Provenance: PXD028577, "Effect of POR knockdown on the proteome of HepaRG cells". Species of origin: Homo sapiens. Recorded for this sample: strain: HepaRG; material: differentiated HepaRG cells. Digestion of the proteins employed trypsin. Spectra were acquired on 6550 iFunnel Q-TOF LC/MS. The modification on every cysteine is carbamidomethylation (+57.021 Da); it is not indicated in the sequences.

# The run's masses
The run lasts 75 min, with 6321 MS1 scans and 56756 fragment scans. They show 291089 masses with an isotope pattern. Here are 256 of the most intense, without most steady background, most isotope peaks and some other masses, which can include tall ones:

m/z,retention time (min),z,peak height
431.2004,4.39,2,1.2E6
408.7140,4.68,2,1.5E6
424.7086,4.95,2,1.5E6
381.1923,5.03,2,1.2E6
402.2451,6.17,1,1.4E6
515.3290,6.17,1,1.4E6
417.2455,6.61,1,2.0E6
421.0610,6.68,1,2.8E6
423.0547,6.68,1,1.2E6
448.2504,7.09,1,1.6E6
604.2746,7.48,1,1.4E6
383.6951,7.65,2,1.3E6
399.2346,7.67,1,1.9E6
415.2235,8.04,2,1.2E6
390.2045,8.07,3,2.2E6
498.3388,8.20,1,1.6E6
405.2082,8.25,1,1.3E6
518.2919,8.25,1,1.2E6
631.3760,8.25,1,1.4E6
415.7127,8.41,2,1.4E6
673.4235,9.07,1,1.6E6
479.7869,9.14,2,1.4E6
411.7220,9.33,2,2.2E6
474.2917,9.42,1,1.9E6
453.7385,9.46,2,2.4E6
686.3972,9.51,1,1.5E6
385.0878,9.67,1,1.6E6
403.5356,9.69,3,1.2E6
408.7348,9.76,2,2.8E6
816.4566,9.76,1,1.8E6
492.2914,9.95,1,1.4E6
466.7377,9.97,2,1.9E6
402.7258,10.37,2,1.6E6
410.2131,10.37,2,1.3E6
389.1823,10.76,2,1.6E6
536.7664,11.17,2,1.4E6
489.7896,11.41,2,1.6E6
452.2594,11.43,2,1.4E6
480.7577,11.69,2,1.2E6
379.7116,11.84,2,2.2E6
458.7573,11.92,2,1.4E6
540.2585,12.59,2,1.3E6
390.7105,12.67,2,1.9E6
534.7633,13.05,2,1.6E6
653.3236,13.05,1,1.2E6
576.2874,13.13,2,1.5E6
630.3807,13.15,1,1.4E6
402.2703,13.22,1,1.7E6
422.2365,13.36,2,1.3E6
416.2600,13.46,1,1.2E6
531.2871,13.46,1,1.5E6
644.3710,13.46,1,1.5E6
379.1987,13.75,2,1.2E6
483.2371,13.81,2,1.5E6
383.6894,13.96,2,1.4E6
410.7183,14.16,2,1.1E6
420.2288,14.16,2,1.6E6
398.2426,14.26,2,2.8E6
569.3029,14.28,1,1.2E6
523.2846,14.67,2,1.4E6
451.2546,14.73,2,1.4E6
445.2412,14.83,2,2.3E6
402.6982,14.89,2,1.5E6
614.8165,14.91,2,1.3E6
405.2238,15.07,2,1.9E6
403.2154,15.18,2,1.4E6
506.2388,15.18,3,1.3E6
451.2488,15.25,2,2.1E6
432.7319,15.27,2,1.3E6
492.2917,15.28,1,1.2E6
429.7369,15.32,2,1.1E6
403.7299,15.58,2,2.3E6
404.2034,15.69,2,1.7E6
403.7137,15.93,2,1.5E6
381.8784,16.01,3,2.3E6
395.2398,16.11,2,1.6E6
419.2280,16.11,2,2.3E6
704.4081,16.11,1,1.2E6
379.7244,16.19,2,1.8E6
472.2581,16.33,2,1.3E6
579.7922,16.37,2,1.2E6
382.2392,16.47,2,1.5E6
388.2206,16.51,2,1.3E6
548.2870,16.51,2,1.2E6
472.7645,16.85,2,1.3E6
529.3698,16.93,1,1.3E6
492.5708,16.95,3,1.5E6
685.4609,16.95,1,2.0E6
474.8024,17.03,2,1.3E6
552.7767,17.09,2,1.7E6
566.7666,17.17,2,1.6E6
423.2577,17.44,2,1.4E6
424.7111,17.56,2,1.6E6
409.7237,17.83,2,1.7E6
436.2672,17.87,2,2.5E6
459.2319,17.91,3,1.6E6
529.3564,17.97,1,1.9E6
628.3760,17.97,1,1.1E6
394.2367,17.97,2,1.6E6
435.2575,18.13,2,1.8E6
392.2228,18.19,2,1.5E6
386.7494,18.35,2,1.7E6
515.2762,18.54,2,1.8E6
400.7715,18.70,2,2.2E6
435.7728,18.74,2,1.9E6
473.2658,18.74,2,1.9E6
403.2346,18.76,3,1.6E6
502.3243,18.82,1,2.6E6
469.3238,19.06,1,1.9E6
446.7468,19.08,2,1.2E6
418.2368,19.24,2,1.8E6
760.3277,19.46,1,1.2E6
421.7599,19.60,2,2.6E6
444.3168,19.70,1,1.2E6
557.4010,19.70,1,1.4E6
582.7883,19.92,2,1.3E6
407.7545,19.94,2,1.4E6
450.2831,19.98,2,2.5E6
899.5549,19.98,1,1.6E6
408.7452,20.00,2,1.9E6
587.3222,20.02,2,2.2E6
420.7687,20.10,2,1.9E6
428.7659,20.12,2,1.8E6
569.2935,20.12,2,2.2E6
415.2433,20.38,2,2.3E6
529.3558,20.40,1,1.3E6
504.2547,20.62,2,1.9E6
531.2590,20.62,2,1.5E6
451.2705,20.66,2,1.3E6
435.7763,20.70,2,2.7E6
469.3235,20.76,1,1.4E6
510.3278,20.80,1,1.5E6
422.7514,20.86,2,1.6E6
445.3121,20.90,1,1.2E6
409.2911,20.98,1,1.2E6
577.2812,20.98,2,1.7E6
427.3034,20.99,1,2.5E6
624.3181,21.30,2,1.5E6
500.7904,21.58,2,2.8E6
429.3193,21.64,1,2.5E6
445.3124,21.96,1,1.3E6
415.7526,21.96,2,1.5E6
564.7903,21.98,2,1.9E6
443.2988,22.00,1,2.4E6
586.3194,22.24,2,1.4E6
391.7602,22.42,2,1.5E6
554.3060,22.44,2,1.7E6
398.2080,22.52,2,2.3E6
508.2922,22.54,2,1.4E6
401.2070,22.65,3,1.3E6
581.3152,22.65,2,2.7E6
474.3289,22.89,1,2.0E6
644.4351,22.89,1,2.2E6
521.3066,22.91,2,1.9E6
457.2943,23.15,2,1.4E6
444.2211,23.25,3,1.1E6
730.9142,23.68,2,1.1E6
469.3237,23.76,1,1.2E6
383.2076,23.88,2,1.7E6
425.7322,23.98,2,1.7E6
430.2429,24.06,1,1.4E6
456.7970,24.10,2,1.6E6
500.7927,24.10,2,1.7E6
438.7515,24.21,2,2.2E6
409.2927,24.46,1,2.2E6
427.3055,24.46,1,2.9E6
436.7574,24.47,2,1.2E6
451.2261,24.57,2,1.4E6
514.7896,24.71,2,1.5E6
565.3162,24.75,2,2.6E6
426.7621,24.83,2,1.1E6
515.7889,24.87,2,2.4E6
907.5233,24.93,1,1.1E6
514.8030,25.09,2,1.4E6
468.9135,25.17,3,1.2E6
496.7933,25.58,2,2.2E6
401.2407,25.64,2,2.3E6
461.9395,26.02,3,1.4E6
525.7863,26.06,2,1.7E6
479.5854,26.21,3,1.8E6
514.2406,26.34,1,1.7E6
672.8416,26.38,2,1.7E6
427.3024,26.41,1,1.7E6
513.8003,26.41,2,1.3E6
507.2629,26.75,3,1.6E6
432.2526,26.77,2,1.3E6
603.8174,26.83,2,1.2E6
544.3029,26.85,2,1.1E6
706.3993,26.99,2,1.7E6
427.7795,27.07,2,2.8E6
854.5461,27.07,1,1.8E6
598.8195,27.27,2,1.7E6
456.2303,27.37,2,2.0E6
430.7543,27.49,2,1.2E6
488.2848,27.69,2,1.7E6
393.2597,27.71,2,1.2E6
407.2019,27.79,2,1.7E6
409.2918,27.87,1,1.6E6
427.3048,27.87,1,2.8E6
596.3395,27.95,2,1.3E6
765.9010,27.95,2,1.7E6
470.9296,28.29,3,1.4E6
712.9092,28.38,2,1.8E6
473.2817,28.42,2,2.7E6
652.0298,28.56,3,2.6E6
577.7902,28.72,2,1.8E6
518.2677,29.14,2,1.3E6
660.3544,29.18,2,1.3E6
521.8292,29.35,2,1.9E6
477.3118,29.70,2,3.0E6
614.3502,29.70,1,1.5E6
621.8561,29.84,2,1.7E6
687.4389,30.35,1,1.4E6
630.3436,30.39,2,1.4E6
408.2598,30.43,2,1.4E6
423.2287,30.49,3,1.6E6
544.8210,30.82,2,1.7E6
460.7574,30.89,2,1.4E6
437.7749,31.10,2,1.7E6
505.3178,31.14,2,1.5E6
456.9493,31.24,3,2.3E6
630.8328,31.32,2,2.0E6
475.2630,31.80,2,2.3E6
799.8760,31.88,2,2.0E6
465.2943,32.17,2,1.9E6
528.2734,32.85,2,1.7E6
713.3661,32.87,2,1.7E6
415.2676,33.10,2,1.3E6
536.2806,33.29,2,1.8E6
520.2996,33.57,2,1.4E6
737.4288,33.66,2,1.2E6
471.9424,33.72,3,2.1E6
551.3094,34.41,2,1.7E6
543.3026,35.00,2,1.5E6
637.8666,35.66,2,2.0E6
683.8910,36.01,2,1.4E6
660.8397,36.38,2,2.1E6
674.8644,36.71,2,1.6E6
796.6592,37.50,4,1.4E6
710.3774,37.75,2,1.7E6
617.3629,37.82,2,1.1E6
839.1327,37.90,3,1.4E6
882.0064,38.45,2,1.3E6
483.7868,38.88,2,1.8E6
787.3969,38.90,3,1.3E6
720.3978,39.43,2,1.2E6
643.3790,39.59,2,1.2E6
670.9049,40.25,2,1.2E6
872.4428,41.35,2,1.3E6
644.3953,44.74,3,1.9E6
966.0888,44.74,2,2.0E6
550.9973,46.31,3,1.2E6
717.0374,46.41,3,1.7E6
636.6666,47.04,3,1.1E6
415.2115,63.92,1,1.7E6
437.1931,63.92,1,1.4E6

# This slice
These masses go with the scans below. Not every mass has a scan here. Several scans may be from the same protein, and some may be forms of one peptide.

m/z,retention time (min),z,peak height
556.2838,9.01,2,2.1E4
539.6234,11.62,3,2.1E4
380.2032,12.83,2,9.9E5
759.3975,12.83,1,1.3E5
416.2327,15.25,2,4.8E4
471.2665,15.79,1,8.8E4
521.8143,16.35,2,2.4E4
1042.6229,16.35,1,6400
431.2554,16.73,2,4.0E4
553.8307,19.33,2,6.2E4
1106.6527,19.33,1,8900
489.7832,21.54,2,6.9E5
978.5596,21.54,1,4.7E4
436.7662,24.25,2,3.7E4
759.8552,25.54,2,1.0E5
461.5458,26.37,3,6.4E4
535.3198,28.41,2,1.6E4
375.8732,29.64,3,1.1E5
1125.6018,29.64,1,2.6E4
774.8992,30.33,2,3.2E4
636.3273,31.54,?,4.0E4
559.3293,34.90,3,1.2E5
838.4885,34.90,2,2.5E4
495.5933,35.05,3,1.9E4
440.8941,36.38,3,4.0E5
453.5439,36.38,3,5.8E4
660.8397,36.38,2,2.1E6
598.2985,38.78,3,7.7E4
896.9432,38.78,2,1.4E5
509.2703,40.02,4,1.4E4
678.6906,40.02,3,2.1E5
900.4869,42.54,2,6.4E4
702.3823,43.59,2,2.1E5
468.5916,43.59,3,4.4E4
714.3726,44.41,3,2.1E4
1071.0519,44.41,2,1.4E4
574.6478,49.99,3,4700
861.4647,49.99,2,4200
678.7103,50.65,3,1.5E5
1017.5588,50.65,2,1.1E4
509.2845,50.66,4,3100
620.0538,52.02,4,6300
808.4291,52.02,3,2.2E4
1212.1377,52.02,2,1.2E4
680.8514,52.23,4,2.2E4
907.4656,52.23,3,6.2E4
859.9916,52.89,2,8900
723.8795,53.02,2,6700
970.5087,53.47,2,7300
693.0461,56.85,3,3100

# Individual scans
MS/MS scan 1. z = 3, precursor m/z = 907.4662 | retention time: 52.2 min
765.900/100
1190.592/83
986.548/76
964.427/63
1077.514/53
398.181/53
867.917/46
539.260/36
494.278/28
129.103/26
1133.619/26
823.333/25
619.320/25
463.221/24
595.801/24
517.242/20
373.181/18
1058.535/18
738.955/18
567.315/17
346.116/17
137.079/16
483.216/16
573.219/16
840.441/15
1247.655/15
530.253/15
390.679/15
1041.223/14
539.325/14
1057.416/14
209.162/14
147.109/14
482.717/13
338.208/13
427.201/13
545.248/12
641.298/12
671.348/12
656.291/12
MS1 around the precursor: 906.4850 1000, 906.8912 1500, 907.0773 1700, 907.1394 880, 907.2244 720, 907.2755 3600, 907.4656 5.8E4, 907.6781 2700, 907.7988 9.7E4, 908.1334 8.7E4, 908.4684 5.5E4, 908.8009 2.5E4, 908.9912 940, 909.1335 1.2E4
Peak labels:
129.103  y1-H2O
346.116  CGQ internal
398.181  PWN internal
482.717  b9++
483.216  b9++ M+1
530.253  b10-H2O++
539.260  b10++
545.248  PWNF internal
567.315  y9++
595.801  b11++
619.320  b6
765.900  y12++
867.917  b15++
964.427  b9
986.548  y8
1077.514  b10
1133.619  y9
1190.592  b11
1247.655  y10
Ranked matches: {"HEPVGVCGQIIPWNFPLLMQAWK": "90%"}
Protein: Aldehyde dehydrogenase, mitochondrial (ALDH2, P05091)

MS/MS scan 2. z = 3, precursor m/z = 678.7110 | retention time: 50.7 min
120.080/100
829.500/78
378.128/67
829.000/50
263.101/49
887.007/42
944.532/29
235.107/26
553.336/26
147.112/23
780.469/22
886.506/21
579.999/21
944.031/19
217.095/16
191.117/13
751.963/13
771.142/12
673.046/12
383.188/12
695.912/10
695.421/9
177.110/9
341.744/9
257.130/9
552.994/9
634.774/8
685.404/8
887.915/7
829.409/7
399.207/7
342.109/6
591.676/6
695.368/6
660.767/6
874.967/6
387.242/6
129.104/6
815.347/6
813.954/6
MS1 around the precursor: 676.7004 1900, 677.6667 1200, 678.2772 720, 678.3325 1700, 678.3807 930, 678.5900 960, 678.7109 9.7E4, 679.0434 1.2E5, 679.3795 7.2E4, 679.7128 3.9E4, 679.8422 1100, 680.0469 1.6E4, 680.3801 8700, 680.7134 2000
Peak labels:
120.080  imm F
129.104  y1-H2O
147.112  y1
235.107  a2
263.101  b2
341.744  y6++
378.128  b3
383.188  DPGL internal
399.207  PGLM internal
695.421  y12++
751.963  y13++
780.469  y14++
829.000  y15++
829.500  y15++ M+1
886.506  y16++
887.007  y16++ M+1
944.031  y17++
944.532  y17++ M+1
Ranked matches: {"FDDPGLMLMGFKPLVLLK": "90%"}
Protein: X-ray repair cross-complementing protein 6 (XRCC6, P12956)

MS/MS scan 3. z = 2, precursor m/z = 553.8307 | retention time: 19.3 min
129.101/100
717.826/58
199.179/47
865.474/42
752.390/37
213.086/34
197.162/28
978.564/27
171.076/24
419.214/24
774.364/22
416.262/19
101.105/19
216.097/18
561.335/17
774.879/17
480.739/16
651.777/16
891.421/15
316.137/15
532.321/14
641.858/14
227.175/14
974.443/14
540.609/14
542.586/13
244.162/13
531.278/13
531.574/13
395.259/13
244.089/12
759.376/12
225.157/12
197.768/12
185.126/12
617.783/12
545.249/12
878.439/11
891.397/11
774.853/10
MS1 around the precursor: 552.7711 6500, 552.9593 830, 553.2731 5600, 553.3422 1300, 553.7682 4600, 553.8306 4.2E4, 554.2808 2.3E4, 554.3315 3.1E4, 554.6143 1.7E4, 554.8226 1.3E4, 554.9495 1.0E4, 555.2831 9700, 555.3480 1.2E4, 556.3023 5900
Peak labels:
101.105  a1
129.101  y1-H2O
225.157  b2-NH3
395.259  b4-NH3
752.390  y7
865.474  y8
978.564  y9
Ranked matches: {"KILGYINTGK": "90%"}
Protein: Aldehyde dehydrogenase, mitochondrial (ALDH2, P05091)

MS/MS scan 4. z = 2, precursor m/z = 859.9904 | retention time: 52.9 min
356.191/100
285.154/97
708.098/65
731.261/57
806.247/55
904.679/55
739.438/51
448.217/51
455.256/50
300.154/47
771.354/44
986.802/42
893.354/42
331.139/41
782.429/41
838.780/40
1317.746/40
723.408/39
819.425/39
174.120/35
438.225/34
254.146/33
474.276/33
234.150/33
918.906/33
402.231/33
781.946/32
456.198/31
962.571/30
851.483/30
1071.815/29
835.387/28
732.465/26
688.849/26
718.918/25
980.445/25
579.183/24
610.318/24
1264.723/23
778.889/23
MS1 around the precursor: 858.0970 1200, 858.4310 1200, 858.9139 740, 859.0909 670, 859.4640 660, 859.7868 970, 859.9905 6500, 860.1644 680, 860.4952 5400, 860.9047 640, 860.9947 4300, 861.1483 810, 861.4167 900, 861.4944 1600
Peak labels:
285.154  b2
300.154  AVE internal
356.191  b3
402.231  y4
438.225  b4-NH3
455.256  b4
723.408  y7
781.946  y15++
782.429  b7
851.483  precursor-NH3++
1264.723  y12
1317.746  b12
Ranked matches: {"(carb)-LQAVEVVITHLAPGTK": "40%"}
Protein: Calcium-regulated heat-stable protein 1 (CARHSP1, Q9Y2V2), if the peptide is right

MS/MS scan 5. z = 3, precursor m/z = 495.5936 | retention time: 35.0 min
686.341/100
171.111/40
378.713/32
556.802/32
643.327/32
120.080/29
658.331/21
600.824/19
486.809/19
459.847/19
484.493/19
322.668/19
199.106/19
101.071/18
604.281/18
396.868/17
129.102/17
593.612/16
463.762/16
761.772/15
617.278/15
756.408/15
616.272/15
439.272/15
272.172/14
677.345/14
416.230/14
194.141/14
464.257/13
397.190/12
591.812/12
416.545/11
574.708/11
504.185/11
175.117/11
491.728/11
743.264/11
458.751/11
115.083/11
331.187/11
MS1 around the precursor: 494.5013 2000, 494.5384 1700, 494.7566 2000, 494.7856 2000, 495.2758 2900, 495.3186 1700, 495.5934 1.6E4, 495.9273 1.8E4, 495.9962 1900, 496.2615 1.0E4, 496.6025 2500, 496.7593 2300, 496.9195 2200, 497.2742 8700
Peak labels:
120.080  imm F
171.111  b2
175.117  y1
272.172  y2
378.713  y6++
463.762  y8++
556.802  y9++
591.812  y10-NH3++
616.272  b6
643.327  y5
677.345  y12-H2O++
686.341  y12++
756.408  y6
Ranked matches: {"LGDSWGILFSHPR": "99%"}
Protein: Peroxiredoxin-6 (PRDX6, P30041)

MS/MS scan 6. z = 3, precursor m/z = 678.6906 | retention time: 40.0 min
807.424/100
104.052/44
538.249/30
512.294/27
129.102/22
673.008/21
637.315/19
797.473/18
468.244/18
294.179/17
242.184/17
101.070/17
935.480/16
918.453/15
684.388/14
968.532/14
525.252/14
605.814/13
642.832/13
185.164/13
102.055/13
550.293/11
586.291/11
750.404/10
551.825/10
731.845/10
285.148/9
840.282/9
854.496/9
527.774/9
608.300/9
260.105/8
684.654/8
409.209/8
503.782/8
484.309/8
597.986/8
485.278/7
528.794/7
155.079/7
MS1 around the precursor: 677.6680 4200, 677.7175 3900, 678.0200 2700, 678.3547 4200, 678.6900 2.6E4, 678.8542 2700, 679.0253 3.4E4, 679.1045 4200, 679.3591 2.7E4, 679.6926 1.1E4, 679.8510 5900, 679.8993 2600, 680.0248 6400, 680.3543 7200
Peak labels:
101.070  imm Q
102.055  imm E
104.052  imm M
129.102  y1-H2O
242.184  b2
260.105  MQ internal
294.179  y2
409.209  y3
468.244  y8++
484.309  b4
525.252  y9-NH3++
538.249  y4
550.293  b10++
605.814  b11-NH3++
637.315  y5
642.832  b12++
673.008  precursor-NH3+++
684.388  b6
731.845  y13-NH3++
750.404  y6
797.473  b7
807.424  y7
854.496  b8
918.453  y8-NH3
935.480  y8
968.532  b9
Ranked matches: {"LKLEAELGNMQGLVEDFK": "99%"}
Protein: Keratin, type II cytoskeletal 8 (KRT8, P05787) (or a close relative)

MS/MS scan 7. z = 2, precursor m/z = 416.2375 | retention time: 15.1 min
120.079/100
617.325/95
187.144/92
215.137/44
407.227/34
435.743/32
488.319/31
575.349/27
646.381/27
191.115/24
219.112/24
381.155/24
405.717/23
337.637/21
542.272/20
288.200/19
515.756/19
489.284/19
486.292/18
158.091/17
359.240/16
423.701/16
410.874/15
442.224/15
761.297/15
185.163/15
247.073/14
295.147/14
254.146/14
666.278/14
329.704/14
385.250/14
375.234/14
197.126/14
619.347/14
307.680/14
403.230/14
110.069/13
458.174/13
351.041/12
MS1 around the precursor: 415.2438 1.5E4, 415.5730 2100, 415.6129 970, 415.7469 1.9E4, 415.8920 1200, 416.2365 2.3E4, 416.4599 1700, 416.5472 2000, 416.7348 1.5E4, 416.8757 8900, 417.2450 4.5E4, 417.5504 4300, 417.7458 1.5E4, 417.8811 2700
Peak labels:
158.091  y1-NH3
187.144  a2
197.126  b2-H2O
215.137  b2
407.227  precursor-H2O++
489.284  y4
617.325  y5
Ranked matches: {"TIQKEGR": "85%"}
Protein: Serine/threonine-protein phosphatase 2A regulatory subunit B'' subunit alpha (PPP2R3A, Q06190)

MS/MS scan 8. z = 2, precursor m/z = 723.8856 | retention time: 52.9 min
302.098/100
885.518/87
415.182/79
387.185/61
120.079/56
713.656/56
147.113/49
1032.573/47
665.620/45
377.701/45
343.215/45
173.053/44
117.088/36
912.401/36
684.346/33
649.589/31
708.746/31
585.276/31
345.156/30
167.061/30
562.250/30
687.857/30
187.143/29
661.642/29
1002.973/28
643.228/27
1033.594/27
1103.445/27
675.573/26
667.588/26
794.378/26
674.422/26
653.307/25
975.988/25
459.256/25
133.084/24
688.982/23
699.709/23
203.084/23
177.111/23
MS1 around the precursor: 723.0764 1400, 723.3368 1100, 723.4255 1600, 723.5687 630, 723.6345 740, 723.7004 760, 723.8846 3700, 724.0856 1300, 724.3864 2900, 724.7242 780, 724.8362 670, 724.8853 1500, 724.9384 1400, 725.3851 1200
Peak labels:
120.079  imm F
147.113  y1
173.053  b1
302.098  b2
387.185  a3
415.182  b3
562.250  b4
885.518  y8
Ranked matches: {"(carb)-EEIFGPVMQILK": "40%"}
Protein: Aldehyde dehydrogenase, mitochondrial (ALDH2, P05091), if the peptide is right

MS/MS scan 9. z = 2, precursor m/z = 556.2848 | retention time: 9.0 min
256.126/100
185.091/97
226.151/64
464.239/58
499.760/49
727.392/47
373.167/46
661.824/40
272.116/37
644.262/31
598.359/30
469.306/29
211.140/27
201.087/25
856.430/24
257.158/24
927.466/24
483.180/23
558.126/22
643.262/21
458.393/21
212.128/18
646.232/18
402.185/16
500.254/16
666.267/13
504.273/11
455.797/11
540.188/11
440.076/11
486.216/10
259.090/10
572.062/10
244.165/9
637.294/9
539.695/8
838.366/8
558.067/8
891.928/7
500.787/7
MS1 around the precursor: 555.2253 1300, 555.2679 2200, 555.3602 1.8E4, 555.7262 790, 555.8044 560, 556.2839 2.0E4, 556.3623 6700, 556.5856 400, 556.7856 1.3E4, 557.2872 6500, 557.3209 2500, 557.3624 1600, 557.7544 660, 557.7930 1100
Peak labels:
185.091  b2
201.087  AE internal
226.151  y2-H2O
244.165  y2
256.126  b3
259.090  EE internal
464.239  y8++
469.306  y4
499.760  y9++
598.359  y5
643.262  b6
727.392  y6
856.430  y7
927.466  y8
Ranked matches: {"(ac)-AAAEEEPKPK": "99%"}
Protein: Adenosine kinase (ADK, P55263)

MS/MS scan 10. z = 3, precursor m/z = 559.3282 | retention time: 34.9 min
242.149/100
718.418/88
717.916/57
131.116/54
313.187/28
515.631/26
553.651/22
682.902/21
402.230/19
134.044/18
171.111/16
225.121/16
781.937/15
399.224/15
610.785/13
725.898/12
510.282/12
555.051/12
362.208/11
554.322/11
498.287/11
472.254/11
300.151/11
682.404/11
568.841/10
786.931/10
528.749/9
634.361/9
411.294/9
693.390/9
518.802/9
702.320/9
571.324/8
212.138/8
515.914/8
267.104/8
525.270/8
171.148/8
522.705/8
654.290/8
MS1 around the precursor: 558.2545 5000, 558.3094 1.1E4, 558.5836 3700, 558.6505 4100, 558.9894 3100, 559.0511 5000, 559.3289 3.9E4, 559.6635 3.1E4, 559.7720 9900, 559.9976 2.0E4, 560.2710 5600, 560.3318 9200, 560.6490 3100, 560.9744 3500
Peak labels:
225.121  b2-NH3
242.149  b2
300.151  AVE internal
313.187  b3
362.208  y7++
399.224  AVEV internal
402.230  y4
518.802  y10++
553.651  precursor-NH3+++
682.404  y13++
717.916  y14++
718.418  y14++ M+1
781.937  y15++
Ranked matches: {"LQAVEVVITHLAPGTK": "90%"}
Protein: Calcium-regulated heat-stable protein 1 (CARHSP1, Q9Y2V2)

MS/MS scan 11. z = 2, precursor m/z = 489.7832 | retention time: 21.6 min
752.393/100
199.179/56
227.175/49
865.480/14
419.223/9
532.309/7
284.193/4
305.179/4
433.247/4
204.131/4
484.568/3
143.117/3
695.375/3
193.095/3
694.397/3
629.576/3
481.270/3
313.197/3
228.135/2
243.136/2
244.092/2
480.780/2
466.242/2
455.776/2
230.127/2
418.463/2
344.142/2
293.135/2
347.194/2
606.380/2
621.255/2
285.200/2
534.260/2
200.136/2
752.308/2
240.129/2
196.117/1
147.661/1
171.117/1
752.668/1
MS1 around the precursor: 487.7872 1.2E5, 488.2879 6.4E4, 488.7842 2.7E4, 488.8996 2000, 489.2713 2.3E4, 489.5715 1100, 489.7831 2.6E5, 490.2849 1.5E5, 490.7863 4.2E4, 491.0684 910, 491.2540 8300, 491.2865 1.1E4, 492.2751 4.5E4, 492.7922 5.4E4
Peak labels:
199.179  a2
204.131  y2
227.175  b2
228.135  IN internal
284.193  b3
305.179  y3
419.223  y4
433.247  y8++
480.780  precursor-H2O++
481.270  precursor-NH3++
532.309  y5
695.375  y6
752.393  y7
865.480  y8
Ranked matches: {"ILGYINTGK": "99%"}
Protein: Aldehyde dehydrogenase, mitochondrial (ALDH2, P05091)

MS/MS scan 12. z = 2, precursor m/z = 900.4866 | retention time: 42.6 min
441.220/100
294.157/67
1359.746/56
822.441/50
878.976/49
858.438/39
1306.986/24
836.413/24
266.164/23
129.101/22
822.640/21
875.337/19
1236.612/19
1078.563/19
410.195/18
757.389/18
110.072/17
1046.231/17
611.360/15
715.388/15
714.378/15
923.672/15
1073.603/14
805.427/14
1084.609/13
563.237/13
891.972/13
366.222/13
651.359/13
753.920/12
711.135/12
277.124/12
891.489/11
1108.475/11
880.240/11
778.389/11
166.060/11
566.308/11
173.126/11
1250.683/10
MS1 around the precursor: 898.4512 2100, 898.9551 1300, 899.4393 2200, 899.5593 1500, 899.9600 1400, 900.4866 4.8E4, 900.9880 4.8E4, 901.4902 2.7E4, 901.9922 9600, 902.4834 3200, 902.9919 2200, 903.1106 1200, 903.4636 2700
Peak labels:
110.072  imm H
129.101  a1
266.164  a2
294.157  b2
441.220  b3
566.308  y11-H2O++
651.359  b5
753.920  y14++
805.427  b7-H2O
822.441  y15++
891.489  precursor-H2O++
891.972  precursor-NH3++
1078.563  y10
1359.746  y13
Ranked matches: {"(carb)-IHFPLATYAPVISAEK": "35%"}
Protein: Tubulin alpha-1B chain (TUBA1B, P68363) (or a close relative), if the peptide is right

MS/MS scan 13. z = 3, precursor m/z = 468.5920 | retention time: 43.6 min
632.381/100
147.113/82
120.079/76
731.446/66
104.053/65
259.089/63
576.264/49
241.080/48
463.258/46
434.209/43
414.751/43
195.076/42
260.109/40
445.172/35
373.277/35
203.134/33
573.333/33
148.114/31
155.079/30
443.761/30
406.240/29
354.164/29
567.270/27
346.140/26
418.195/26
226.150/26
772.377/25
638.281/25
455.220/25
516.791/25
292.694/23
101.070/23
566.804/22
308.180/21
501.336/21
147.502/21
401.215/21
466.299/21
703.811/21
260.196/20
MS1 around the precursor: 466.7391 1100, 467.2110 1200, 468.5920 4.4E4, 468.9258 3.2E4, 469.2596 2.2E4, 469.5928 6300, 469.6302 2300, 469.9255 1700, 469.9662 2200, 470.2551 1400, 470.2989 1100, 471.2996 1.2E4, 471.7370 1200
Peak labels:
101.070  imm Q
104.053  imm M
120.079  imm F
147.113  y1
155.079  GP internal
241.080  b2-H2O
259.089  b2
260.196  y2
308.180  y5-NH3++
354.164  b3-H2O
373.277  y3
401.215  FGPV internal
406.240  y7-NH3++
414.751  y7++
501.336  y4
516.791  y9++
573.333  y10++
576.264  b5
632.381  y5
731.446  y6
772.377  b7
Ranked matches: {"EEIFGPVMQILK": "99%"}
Protein: Aldehyde dehydrogenase, mitochondrial (ALDH2, P05091)

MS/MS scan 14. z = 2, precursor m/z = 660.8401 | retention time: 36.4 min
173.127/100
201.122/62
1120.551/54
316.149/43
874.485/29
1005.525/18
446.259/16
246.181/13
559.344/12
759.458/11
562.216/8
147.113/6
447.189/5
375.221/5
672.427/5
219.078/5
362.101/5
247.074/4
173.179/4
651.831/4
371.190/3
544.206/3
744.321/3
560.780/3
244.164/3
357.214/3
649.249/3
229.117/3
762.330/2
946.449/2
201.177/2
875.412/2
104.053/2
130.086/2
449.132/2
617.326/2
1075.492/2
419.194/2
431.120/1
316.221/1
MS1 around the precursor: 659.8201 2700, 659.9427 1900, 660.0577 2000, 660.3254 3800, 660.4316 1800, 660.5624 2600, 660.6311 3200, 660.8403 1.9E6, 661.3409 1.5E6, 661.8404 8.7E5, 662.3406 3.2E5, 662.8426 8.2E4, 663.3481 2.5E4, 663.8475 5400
Peak labels:
104.053  imm M
130.086  y1-NH3
147.113  y1
173.127  a2
201.122  b2
219.078  DM-CO internal
229.117  LD internal
246.181  y2
247.074  DM internal
316.149  b3
357.214  y3-H2O
362.101  DMD internal
375.221  y3
419.194  a4
446.259  y4
447.189  b4
449.132  DMDS internal
544.206  b5-H2O
559.344  y5
560.780  y10++
562.216  b5
617.326  y11++
649.249  b6
651.831  precursor-H2O++
672.427  y6
744.321  b7-H2O
759.458  y7
762.330  b7
874.485  y8
875.412  b8
946.449  b9
1005.525  y9
1075.492  b10
1120.551  y10
Ranked matches: {"SLDMDSIIAEVK": "99%"}
Protein: Keratin, type II cytoskeletal 8 (KRT8, P05787) (or a close relative)

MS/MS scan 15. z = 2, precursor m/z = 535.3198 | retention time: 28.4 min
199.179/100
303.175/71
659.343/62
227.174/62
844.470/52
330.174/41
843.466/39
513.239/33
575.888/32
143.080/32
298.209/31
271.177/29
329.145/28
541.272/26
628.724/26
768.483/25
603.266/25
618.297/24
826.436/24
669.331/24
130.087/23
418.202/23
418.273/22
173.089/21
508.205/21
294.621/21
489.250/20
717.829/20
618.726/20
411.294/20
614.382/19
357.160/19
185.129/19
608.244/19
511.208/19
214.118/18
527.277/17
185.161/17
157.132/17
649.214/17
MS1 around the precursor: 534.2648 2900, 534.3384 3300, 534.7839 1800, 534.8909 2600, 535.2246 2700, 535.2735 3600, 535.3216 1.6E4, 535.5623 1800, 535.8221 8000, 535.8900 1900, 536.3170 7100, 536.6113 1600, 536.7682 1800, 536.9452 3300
Peak labels:
157.132  LA-CO internal
185.129  LA internal
199.179  a2
227.174  b2
298.209  b3
303.175  y2
330.174  y5++
411.294  b4
418.202  y3
659.343  y5
826.436  y7-NH3
843.466  y7
Ranked matches: {"LLALQLDQR": "99%"}
Protein: Retinol dehydrogenase 5 (RDH5, Q92781)

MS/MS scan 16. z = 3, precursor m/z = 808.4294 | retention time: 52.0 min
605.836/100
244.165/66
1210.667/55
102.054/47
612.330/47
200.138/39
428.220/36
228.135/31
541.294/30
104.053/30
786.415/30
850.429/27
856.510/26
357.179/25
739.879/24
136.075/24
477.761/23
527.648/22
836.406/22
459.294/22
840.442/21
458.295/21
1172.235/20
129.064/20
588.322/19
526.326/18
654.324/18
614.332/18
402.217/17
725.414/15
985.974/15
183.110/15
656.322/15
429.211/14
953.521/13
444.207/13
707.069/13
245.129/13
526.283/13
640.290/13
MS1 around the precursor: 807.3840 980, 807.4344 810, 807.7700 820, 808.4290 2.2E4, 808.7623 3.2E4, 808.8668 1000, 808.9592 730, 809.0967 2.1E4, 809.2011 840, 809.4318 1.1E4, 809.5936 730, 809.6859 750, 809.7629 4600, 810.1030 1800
Peak labels:
102.054  imm E
104.053  imm M
200.138  a2
228.135  b2
244.165  y2
245.129  LM internal
357.179  b3
428.220  b4
458.295  y4
541.294  b5
605.836  y11++
612.330  b6
640.290  PEQAVD internal
725.414  b7
840.442  b8
856.510  y8
953.521  b9
1210.667  y11
Ranked matches: {"NLEALALDLMEPEQAVDLTLPK": "99%"}
Protein: X-ray repair cross-complementing protein 6 (XRCC6, P12956)

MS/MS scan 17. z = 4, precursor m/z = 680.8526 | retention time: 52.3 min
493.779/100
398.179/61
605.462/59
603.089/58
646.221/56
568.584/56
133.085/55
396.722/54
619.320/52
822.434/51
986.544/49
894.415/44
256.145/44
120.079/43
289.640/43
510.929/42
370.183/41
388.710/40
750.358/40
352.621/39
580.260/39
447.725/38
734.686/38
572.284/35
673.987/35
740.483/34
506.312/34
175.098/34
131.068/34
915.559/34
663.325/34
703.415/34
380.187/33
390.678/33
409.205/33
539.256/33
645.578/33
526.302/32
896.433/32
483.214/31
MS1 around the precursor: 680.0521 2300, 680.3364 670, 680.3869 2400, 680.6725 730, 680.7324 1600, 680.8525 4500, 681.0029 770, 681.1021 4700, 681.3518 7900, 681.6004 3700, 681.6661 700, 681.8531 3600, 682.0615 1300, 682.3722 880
Same neutral mass as scan 1, in a different charge state and at about the same time. Shared peaks include scan 1's b6, b10++ and y8.
Peak labels:
120.079  imm F
388.710  y6++
398.179  PWN internal
493.779  y8++
539.256  b10++
619.320  b6
663.325  y5
822.434  y13++
986.544  y8
Ranked matches: {"HEPVGVCGQIIPWNFPLLMQAWK": "60%"}
Protein: Aldehyde dehydrogenase, mitochondrial (ALDH2, P05091), if the peptide is right

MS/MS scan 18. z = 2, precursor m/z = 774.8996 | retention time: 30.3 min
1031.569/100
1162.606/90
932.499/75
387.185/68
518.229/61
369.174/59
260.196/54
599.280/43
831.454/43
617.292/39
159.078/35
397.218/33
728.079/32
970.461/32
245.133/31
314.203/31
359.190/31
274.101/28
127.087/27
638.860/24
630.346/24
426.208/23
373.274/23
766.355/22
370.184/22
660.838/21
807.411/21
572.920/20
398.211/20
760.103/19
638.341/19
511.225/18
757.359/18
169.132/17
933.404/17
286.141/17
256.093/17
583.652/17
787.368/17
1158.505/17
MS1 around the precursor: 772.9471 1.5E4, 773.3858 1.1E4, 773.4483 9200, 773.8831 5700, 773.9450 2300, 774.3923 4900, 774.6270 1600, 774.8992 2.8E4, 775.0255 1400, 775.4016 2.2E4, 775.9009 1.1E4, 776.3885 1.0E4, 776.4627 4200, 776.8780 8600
Peak labels:
159.078  a2
256.093  b3-H2O
260.196  y2
274.101  b3
359.190  a4
369.174  b4-H2O
373.274  y3
387.185  b4
518.229  b5
599.280  b6-H2O
617.292  b6
638.341  y12++
831.454  y8
932.499  y9
1031.569  y10
1158.505  b12-H2O
1162.606  y11
Ranked matches: {"DASLMVTNDGATILK": "99%"}
Protein: T-complex protein 1 subunit beta (CCT2, P78371)

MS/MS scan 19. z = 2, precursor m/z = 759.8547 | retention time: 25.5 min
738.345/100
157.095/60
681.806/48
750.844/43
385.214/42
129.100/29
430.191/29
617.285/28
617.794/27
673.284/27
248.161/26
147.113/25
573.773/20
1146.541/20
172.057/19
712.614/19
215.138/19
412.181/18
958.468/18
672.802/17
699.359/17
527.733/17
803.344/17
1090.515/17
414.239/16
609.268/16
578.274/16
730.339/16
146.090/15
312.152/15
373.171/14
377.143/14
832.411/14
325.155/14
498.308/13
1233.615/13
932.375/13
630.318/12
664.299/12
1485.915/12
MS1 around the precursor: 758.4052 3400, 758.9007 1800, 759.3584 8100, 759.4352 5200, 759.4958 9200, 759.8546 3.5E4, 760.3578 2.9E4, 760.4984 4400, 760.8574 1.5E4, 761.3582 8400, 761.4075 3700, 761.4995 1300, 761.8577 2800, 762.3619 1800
Peak labels:
129.100  a1
147.113  y1
157.095  b1
248.161  y2
373.171  b3
385.214  y3
412.181  b4-H2O
430.191  b4
498.308  y4
573.773  y10++
617.285  y11++
672.802  y12-H2O++
681.806  y12++
699.359  y6-NH3
750.844  precursor-H2O++
803.344  b7
958.468  y8
1146.541  y10
Ranked matches: {"(carb)-LESGMQNMSIHTK": "90%"}
Protein: Keratin, type II cytoskeletal 8 (KRT8, P05787) (or a close relative)

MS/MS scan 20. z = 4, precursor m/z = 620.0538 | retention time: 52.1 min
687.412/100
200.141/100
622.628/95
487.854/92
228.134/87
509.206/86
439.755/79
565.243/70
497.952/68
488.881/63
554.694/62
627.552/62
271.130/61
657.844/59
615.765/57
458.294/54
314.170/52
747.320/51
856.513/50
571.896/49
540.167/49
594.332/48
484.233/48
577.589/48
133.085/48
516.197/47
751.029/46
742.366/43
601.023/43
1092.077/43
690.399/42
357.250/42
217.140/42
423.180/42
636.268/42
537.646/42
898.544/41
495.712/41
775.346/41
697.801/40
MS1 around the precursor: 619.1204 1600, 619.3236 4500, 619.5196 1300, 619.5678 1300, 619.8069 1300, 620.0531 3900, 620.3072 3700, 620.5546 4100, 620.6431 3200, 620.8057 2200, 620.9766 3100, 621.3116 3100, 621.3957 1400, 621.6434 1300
Peak labels: no assignments
Ranked matches: unknown

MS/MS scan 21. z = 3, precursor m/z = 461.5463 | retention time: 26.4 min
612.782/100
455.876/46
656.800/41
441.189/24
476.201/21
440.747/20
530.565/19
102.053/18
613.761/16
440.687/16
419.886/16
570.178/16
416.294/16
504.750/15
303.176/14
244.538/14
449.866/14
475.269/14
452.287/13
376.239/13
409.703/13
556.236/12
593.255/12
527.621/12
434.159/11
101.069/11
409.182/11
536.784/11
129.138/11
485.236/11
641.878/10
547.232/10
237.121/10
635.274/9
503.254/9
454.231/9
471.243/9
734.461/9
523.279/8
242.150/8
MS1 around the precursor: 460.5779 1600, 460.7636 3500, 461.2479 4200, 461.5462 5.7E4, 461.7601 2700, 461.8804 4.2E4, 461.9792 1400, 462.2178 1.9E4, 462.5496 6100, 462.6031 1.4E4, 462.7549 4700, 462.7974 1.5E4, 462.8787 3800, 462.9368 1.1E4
Peak labels: no assignments
Ranked matches: no peptide assigned

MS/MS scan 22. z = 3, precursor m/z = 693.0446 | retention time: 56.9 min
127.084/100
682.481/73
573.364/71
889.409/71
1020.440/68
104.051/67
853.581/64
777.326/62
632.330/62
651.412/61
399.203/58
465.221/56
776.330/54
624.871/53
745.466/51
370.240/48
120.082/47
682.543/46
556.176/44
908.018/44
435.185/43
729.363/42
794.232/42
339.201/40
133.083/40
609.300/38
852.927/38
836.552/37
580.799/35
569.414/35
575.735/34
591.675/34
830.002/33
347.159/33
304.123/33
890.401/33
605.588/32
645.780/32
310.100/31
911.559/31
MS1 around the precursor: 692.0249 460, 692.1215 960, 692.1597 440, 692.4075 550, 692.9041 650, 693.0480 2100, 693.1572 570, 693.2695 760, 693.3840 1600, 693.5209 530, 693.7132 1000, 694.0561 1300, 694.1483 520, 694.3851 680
Peak labels:
104.051  imm M
120.082  imm F
399.203  PGLM internal
651.412  y11++
776.330  b7
836.552  y7-NH3
853.581  y7
889.409  b8
908.018  y16++
1020.440  b9
Ranked matches: {"FDDPGLMLMGFKPLVLLK(carb)": "20%", "FDDPGLMLMGFK(carb)PLVLLK": "15%"}
The doubt is over which residue is modified.
Protein: X-ray repair cross-complementing protein 6 (XRCC6, P12956), if the peptide is right

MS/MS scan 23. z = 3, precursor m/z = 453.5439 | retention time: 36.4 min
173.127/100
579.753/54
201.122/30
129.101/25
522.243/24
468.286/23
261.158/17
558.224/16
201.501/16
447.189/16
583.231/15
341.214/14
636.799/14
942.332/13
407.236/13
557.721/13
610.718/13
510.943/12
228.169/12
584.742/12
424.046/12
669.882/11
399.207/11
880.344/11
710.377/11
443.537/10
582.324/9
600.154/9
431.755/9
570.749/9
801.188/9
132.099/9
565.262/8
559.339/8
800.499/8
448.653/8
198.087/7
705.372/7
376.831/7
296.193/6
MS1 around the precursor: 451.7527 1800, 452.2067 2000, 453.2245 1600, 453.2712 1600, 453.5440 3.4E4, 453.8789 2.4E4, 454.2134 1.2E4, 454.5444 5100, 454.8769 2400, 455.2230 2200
Peak labels:
129.101  y1-H2O
173.127  a2
198.087  y3-H2O++
201.122  b2
228.169  y2-H2O
399.207  y7++
447.189  b4
522.243  y9++
570.749  y10-H2O++
579.753  y10++
710.377  y6
Ranked matches: {"SLDMDSIIAEVK, carrying a calcium ion in place of two protons (+37.947 Da) at an undetermined site": "40%"}
Protein: Keratin, type II cytoskeletal 8 (KRT8, P05787) (or a close relative), if the peptide is right

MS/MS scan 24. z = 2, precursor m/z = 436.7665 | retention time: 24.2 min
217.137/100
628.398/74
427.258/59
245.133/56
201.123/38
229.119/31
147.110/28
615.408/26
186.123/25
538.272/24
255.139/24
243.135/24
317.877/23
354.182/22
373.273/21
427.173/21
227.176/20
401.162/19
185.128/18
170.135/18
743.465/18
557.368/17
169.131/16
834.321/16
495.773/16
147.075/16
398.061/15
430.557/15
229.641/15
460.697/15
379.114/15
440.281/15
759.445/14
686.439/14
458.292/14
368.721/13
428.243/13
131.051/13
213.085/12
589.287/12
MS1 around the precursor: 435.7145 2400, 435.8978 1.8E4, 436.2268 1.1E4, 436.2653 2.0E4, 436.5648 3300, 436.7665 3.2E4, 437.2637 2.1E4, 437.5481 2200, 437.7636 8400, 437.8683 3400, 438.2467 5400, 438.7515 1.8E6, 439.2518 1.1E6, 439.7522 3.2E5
Peak labels:
147.110  y1
217.137  a2
245.133  b2
440.281  y4-H2O
458.292  y4
557.368  y5
628.398  y6
759.445  y7
Ranked matches: {"LMAVLTPK": "99%"}
Protein: Thiol S-methyltransferase TMT1B (TMT1B, Q6UX53)

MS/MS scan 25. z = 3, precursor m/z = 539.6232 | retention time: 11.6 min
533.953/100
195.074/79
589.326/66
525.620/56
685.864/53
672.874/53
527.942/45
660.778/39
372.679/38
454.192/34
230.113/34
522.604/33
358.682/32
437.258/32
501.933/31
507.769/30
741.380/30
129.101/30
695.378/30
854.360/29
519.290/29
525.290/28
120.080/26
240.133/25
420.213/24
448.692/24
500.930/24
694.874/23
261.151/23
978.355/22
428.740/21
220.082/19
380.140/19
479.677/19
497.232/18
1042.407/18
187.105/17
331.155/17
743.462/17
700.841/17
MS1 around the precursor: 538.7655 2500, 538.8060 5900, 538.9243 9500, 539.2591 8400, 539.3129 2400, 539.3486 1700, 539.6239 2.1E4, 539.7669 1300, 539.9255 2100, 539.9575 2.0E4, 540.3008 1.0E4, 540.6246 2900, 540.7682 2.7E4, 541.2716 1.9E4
Peak labels: no assignments
Ranked matches: none found

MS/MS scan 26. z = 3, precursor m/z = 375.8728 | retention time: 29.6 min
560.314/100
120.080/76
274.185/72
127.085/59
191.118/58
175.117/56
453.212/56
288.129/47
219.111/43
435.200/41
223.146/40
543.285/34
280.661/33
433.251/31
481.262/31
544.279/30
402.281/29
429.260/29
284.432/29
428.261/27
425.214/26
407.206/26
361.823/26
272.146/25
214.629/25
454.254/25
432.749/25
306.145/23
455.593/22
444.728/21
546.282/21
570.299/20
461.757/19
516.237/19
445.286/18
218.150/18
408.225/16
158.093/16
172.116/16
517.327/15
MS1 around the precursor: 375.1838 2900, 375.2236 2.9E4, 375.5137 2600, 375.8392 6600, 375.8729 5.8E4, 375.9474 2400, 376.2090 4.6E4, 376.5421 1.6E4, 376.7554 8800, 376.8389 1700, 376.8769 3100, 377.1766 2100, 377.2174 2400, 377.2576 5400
Peak labels:
120.080  imm F
158.093  y1-NH3
175.117  y1
191.118  a2
219.111  b2
223.146  y3++
272.146  y4-NH3++
274.185  y2
280.661  y4++
288.129  b3-H2O
306.145  b3
425.214  a4
428.261  y3-NH3
435.200  b4-H2O
445.286  y3
453.212  b4
454.254  y7++
481.262  y8-NH3++
543.285  y4-NH3
560.314  y4
Ranked matches: {"FASFIDK(carb)VR": "90%"}
Protein: Keratin, type II cytoskeletal 8 (KRT8, P05787) (or a close relative)

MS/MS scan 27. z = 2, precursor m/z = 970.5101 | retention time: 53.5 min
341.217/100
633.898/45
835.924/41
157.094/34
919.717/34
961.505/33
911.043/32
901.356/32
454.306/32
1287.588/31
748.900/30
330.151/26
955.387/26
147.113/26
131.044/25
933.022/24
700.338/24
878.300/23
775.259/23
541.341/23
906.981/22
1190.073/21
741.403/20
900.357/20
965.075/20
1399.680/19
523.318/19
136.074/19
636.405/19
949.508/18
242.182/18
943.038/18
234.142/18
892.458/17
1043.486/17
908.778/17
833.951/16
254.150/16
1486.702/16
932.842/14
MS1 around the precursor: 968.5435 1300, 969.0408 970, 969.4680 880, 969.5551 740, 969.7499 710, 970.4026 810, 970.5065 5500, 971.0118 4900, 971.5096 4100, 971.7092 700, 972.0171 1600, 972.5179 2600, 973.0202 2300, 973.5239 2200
Peak labels:
147.113  y1
157.094  b1
234.142  y2
242.182  a2
341.217  b3
454.306  b4
523.318  b5-H2O
541.341  b5
636.405  b6-H2O
700.338  y12++
741.403  y6
835.924  y15++
892.458  y16++
961.505  precursor-H2O++
1399.680  y12
1486.702  y13
Ranked matches: {"(carb)-LIALSIDSVEDHLAWSK": "90%"}
Protein: Peroxiredoxin-6 (PRDX6, P30041)

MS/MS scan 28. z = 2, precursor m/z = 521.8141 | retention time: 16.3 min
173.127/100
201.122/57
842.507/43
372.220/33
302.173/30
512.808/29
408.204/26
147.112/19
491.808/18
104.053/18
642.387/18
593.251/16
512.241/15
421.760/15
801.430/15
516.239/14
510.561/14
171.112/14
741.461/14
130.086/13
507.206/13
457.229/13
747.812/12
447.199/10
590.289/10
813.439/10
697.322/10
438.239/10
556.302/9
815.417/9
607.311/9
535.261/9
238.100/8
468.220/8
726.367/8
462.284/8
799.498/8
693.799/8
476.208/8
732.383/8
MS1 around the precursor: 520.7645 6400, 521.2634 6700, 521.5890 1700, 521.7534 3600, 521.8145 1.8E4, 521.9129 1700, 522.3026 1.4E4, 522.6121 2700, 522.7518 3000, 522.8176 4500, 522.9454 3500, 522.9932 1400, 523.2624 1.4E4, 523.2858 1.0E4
Peak labels:
130.086  y1-NH3
147.112  y1
173.127  a2
201.122  b2
302.173  b3
372.220  y3
421.760  y7++
462.284  y8-H2O++
512.808  precursor-H2O++
642.387  y5
741.461  y6
842.507  y7
Ranked matches: {"TVTVK(carb)VPQK": "90%"}
Protein: Aldehyde dehydrogenase, mitochondrial (ALDH2, P05091)

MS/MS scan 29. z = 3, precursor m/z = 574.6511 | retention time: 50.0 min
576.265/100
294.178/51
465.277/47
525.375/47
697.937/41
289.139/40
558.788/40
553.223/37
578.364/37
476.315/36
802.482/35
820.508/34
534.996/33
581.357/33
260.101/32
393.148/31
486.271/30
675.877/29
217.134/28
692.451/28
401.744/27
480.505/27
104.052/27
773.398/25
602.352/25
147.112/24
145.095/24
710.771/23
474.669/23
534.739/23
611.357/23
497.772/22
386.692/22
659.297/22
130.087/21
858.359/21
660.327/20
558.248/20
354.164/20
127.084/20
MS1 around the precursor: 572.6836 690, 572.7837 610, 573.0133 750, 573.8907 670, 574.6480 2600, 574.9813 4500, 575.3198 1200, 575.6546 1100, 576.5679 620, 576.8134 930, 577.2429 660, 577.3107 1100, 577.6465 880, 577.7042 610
Against scan 13, the neutral mass is about 318.18 Da heavier. Recurring here: scan 13's b5 and y1. Shifted by that mass, divided by the ion's charge: scan 13's y2 to 578.364 (y4 here), y9++ to 675.877 (y11++ here).
Peak labels:
104.052  imm M
130.087  y1-NH3
147.112  y1
294.178  y2
354.164  b3-H2O
401.744  y6-NH3++
465.277  y3
486.271  MQIL internal
558.248  b5-H2O
576.265  b5
578.364  y4
602.352  y10++
675.877  y11++
802.482  y6-NH3
Ranked matches: {"EEIFGPVMQILK(carb)FK": "90%"}
Protein: Aldehyde dehydrogenase, mitochondrial (ALDH2, P05091)

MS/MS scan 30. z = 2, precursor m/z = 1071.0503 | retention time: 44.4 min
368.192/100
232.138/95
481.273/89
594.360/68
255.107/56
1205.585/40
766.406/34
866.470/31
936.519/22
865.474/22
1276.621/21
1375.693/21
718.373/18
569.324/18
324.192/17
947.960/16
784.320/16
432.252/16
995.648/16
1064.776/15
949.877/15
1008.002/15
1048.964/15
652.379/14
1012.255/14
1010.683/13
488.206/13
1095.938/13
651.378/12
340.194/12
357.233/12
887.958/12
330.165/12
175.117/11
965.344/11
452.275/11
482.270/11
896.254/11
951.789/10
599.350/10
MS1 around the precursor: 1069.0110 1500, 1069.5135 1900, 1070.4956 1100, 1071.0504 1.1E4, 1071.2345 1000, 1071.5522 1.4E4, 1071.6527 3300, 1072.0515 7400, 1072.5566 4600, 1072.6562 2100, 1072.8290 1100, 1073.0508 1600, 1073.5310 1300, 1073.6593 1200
Peak labels:
175.117  y1
232.138  y2
255.107  b3
340.194  a4
368.192  b4
432.252  y4
481.273  b5
594.360  b6
651.378  b7
718.373  y7
766.406  b8
865.474  b9
936.519  b10
1205.585  y11
1276.621  y12
1375.693  y13
Ranked matches: {"(carb)-PGGLLLGDVAPNFEANTTVGR": "90%"}
Protein: Peroxiredoxin-6 (PRDX6, P30041)

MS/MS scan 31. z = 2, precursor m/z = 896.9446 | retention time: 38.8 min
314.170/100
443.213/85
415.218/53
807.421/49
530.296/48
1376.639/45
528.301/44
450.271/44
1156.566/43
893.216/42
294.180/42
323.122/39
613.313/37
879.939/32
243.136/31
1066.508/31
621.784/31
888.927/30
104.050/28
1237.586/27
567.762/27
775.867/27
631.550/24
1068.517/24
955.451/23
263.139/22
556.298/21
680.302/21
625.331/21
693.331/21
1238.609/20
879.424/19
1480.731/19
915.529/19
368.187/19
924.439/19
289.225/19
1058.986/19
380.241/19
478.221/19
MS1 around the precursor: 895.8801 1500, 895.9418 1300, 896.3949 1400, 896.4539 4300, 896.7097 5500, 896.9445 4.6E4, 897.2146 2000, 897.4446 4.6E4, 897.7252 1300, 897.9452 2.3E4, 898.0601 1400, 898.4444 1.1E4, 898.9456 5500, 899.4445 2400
Relative to scan 6, the neutral mass is about 241.18 Da lighter. Recurring here: scan 6's y2 and y7. Moved by the same mass: scan 6's b4 to 243.136 (b2 here), b6 to 443.213 (b4 here), b7 to 556.298 (b5 here), b8 to 613.313 (b6 here).
Peak labels:
104.050  imm M
243.136  b2
294.180  y2
314.170  b3
415.218  a4
443.213  b4
528.301  a5
556.298  b5
613.313  b6
775.867  y14++
807.421  y7
1066.508  y9
1156.566  b11
1237.586  y11
1238.609  b12-NH3
Ranked matches: {"LEAELGNMQGLVEDFK": "99%"}
Protein: Keratin, type II cytoskeletal 8 (KRT8, P05787) (or a close relative)

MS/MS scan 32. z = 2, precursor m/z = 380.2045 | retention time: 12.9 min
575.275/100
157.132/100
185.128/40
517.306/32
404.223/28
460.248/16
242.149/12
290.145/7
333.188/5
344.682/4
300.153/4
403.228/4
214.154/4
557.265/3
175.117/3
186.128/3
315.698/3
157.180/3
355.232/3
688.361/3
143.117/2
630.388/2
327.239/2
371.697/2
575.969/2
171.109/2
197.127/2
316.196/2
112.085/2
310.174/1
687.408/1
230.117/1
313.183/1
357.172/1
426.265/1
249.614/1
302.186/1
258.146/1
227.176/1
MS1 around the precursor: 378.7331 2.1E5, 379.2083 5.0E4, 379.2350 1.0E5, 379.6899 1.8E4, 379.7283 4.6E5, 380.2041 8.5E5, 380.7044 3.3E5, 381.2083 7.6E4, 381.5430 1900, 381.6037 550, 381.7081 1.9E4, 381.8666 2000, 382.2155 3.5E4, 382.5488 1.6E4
Peak labels:
112.085  imm R-NH3
157.132  a2
175.117  y1
185.128  b2
290.145  y2
300.153  b3
344.682  y6++
357.172  b4
403.228  y3
460.248  y4
557.265  y5-H2O
575.275  y5
688.361  y6
Ranked matches: {"AIDGLDR": "99%"}
Protein: Aldo-keto reductase family 1 member C3 (AKR1C3, P42330)

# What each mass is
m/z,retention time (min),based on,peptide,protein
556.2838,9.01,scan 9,(ac)-AAAEEEPKPK,ADK
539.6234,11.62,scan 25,unlabelled,-
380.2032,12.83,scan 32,AIDGLDR,AKR1C3
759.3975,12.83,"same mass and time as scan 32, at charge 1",AIDGLDR,AKR1C3
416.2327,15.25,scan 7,TIQKEGR,PPP2R3A
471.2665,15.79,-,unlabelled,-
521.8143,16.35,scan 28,TVTVK(carb)VPQK,ALDH2
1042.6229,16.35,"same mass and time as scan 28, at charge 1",TVTVK(carb)VPQK,ALDH2
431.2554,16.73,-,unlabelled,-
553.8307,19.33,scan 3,KILGYINTGK,ALDH2
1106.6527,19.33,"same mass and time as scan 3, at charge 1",KILGYINTGK,ALDH2
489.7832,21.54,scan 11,ILGYINTGK,ALDH2
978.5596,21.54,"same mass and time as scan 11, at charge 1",ILGYINTGK,ALDH2
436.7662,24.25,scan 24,LMAVLTPK,TMT1B
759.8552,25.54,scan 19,(carb)-LESGMQNMSIHTK,KRT8 (or a close relative)
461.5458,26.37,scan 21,unlabelled,-
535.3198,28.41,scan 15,LLALQLDQR,RDH5
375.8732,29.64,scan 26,FASFIDK(carb)VR,KRT8 (or a close relative)
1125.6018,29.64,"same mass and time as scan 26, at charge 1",FASFIDK(carb)VR,KRT8 (or a close relative)
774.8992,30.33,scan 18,DASLMVTNDGATILK,CCT2
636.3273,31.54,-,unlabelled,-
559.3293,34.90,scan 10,LQAVEVVITHLAPGTK,CARHSP1
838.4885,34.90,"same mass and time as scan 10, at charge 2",LQAVEVVITHLAPGTK,CARHSP1
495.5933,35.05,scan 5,LGDSWGILFSHPR,PRDX6
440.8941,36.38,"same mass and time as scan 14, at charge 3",SLDMDSIIAEVK,KRT8 (or a close relative)
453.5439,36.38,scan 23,"SLDMDSIIAEVK plus a calcium ion in place of two protons (+37.947 Da), site not determined (only a guess)","KRT8 (or a close relative), if the peptide is right"
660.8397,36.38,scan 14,SLDMDSIIAEVK,KRT8 (or a close relative)
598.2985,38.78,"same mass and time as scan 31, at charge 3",LEAELGNMQGLVEDFK,KRT8 (or a close relative)
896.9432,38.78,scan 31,LEAELGNMQGLVEDFK,KRT8 (or a close relative)
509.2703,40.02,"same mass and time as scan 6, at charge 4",LKLEAELGNMQGLVEDFK,KRT8 (or a close relative)
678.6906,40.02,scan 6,LKLEAELGNMQGLVEDFK,KRT8 (or a close relative)
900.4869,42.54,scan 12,(carb)-IHFPLATYAPVISAEK (only a guess),"TUBA1B (or a close relative), if the peptide is right"
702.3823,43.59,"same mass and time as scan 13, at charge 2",EEIFGPVMQILK,ALDH2
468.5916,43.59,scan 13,EEIFGPVMQILK,ALDH2
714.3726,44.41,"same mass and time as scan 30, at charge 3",(carb)-PGGLLLGDVAPNFEANTTVGR,PRDX6
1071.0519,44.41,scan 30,(carb)-PGGLLLGDVAPNFEANTTVGR,PRDX6
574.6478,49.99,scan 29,EEIFGPVMQILK(carb)FK,ALDH2
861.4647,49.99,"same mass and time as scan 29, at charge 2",EEIFGPVMQILK(carb)FK,ALDH2
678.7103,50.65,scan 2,FDDPGLMLMGFKPLVLLK,XRCC6
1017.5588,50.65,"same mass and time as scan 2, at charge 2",FDDPGLMLMGFKPLVLLK,XRCC6
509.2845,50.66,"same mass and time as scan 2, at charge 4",FDDPGLMLMGFKPLVLLK,XRCC6
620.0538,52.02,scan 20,unlabelled,-
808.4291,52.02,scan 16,NLEALALDLMEPEQAVDLTLPK,XRCC6
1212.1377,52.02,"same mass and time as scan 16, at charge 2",NLEALALDLMEPEQAVDLTLPK,XRCC6
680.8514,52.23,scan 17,HEPVGVCGQIIPWNFPLLMQAWK (uncertain),"ALDH2, if the peptide is right"
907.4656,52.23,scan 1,HEPVGVCGQIIPWNFPLLMQAWK,ALDH2
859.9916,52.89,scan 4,(carb)-LQAVEVVITHLAPGTK (only a guess),"CARHSP1, if the peptide is right"
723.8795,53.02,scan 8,(carb)-EEIFGPVMQILK (only a guess),"ALDH2, if the peptide is right"
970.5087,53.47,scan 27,(carb)-LIALSIDSVEDHLAWSK,PRDX6
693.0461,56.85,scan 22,FDDPGLMLMGFKPLVLLK(carb) (only a guess),"XRCC6, if the peptide is right"

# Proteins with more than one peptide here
- Scans 1, 3, 11, 13, 28 and 29: 6 peptides of Aldehyde dehydrogenase, mitochondrial (ALDH2, P05091). These scans cover residues 173-195, 369-378, 415-428 and 507-515 of its 517 residues. Scans 8 and 17 may belong here too.
- Scans 2 and 16: 2 peptides of X-ray repair cross-complementing protein 6 (XRCC6, P12956). These scans cover residues 340-357 and 489-510 of its 609 residues. Scan 22 may belong here too.
- Scans 5, 27 and 30: 3 peptides of Peroxiredoxin-6 (PRDX6, P30041). These scans cover residues 2-22, 29-41 and 68-84 of its 224 residues.
- Scans 6, 14, 19, 26 and 31: 5 peptides of Keratin, type II cytoskeletal 8 (KRT8, P05787). These scans cover residues 102-110, 159-176, 253-264 and 402-414 of its 483 residues. 1 of the peptides could also come from a close relative. Scan 23 may belong here too.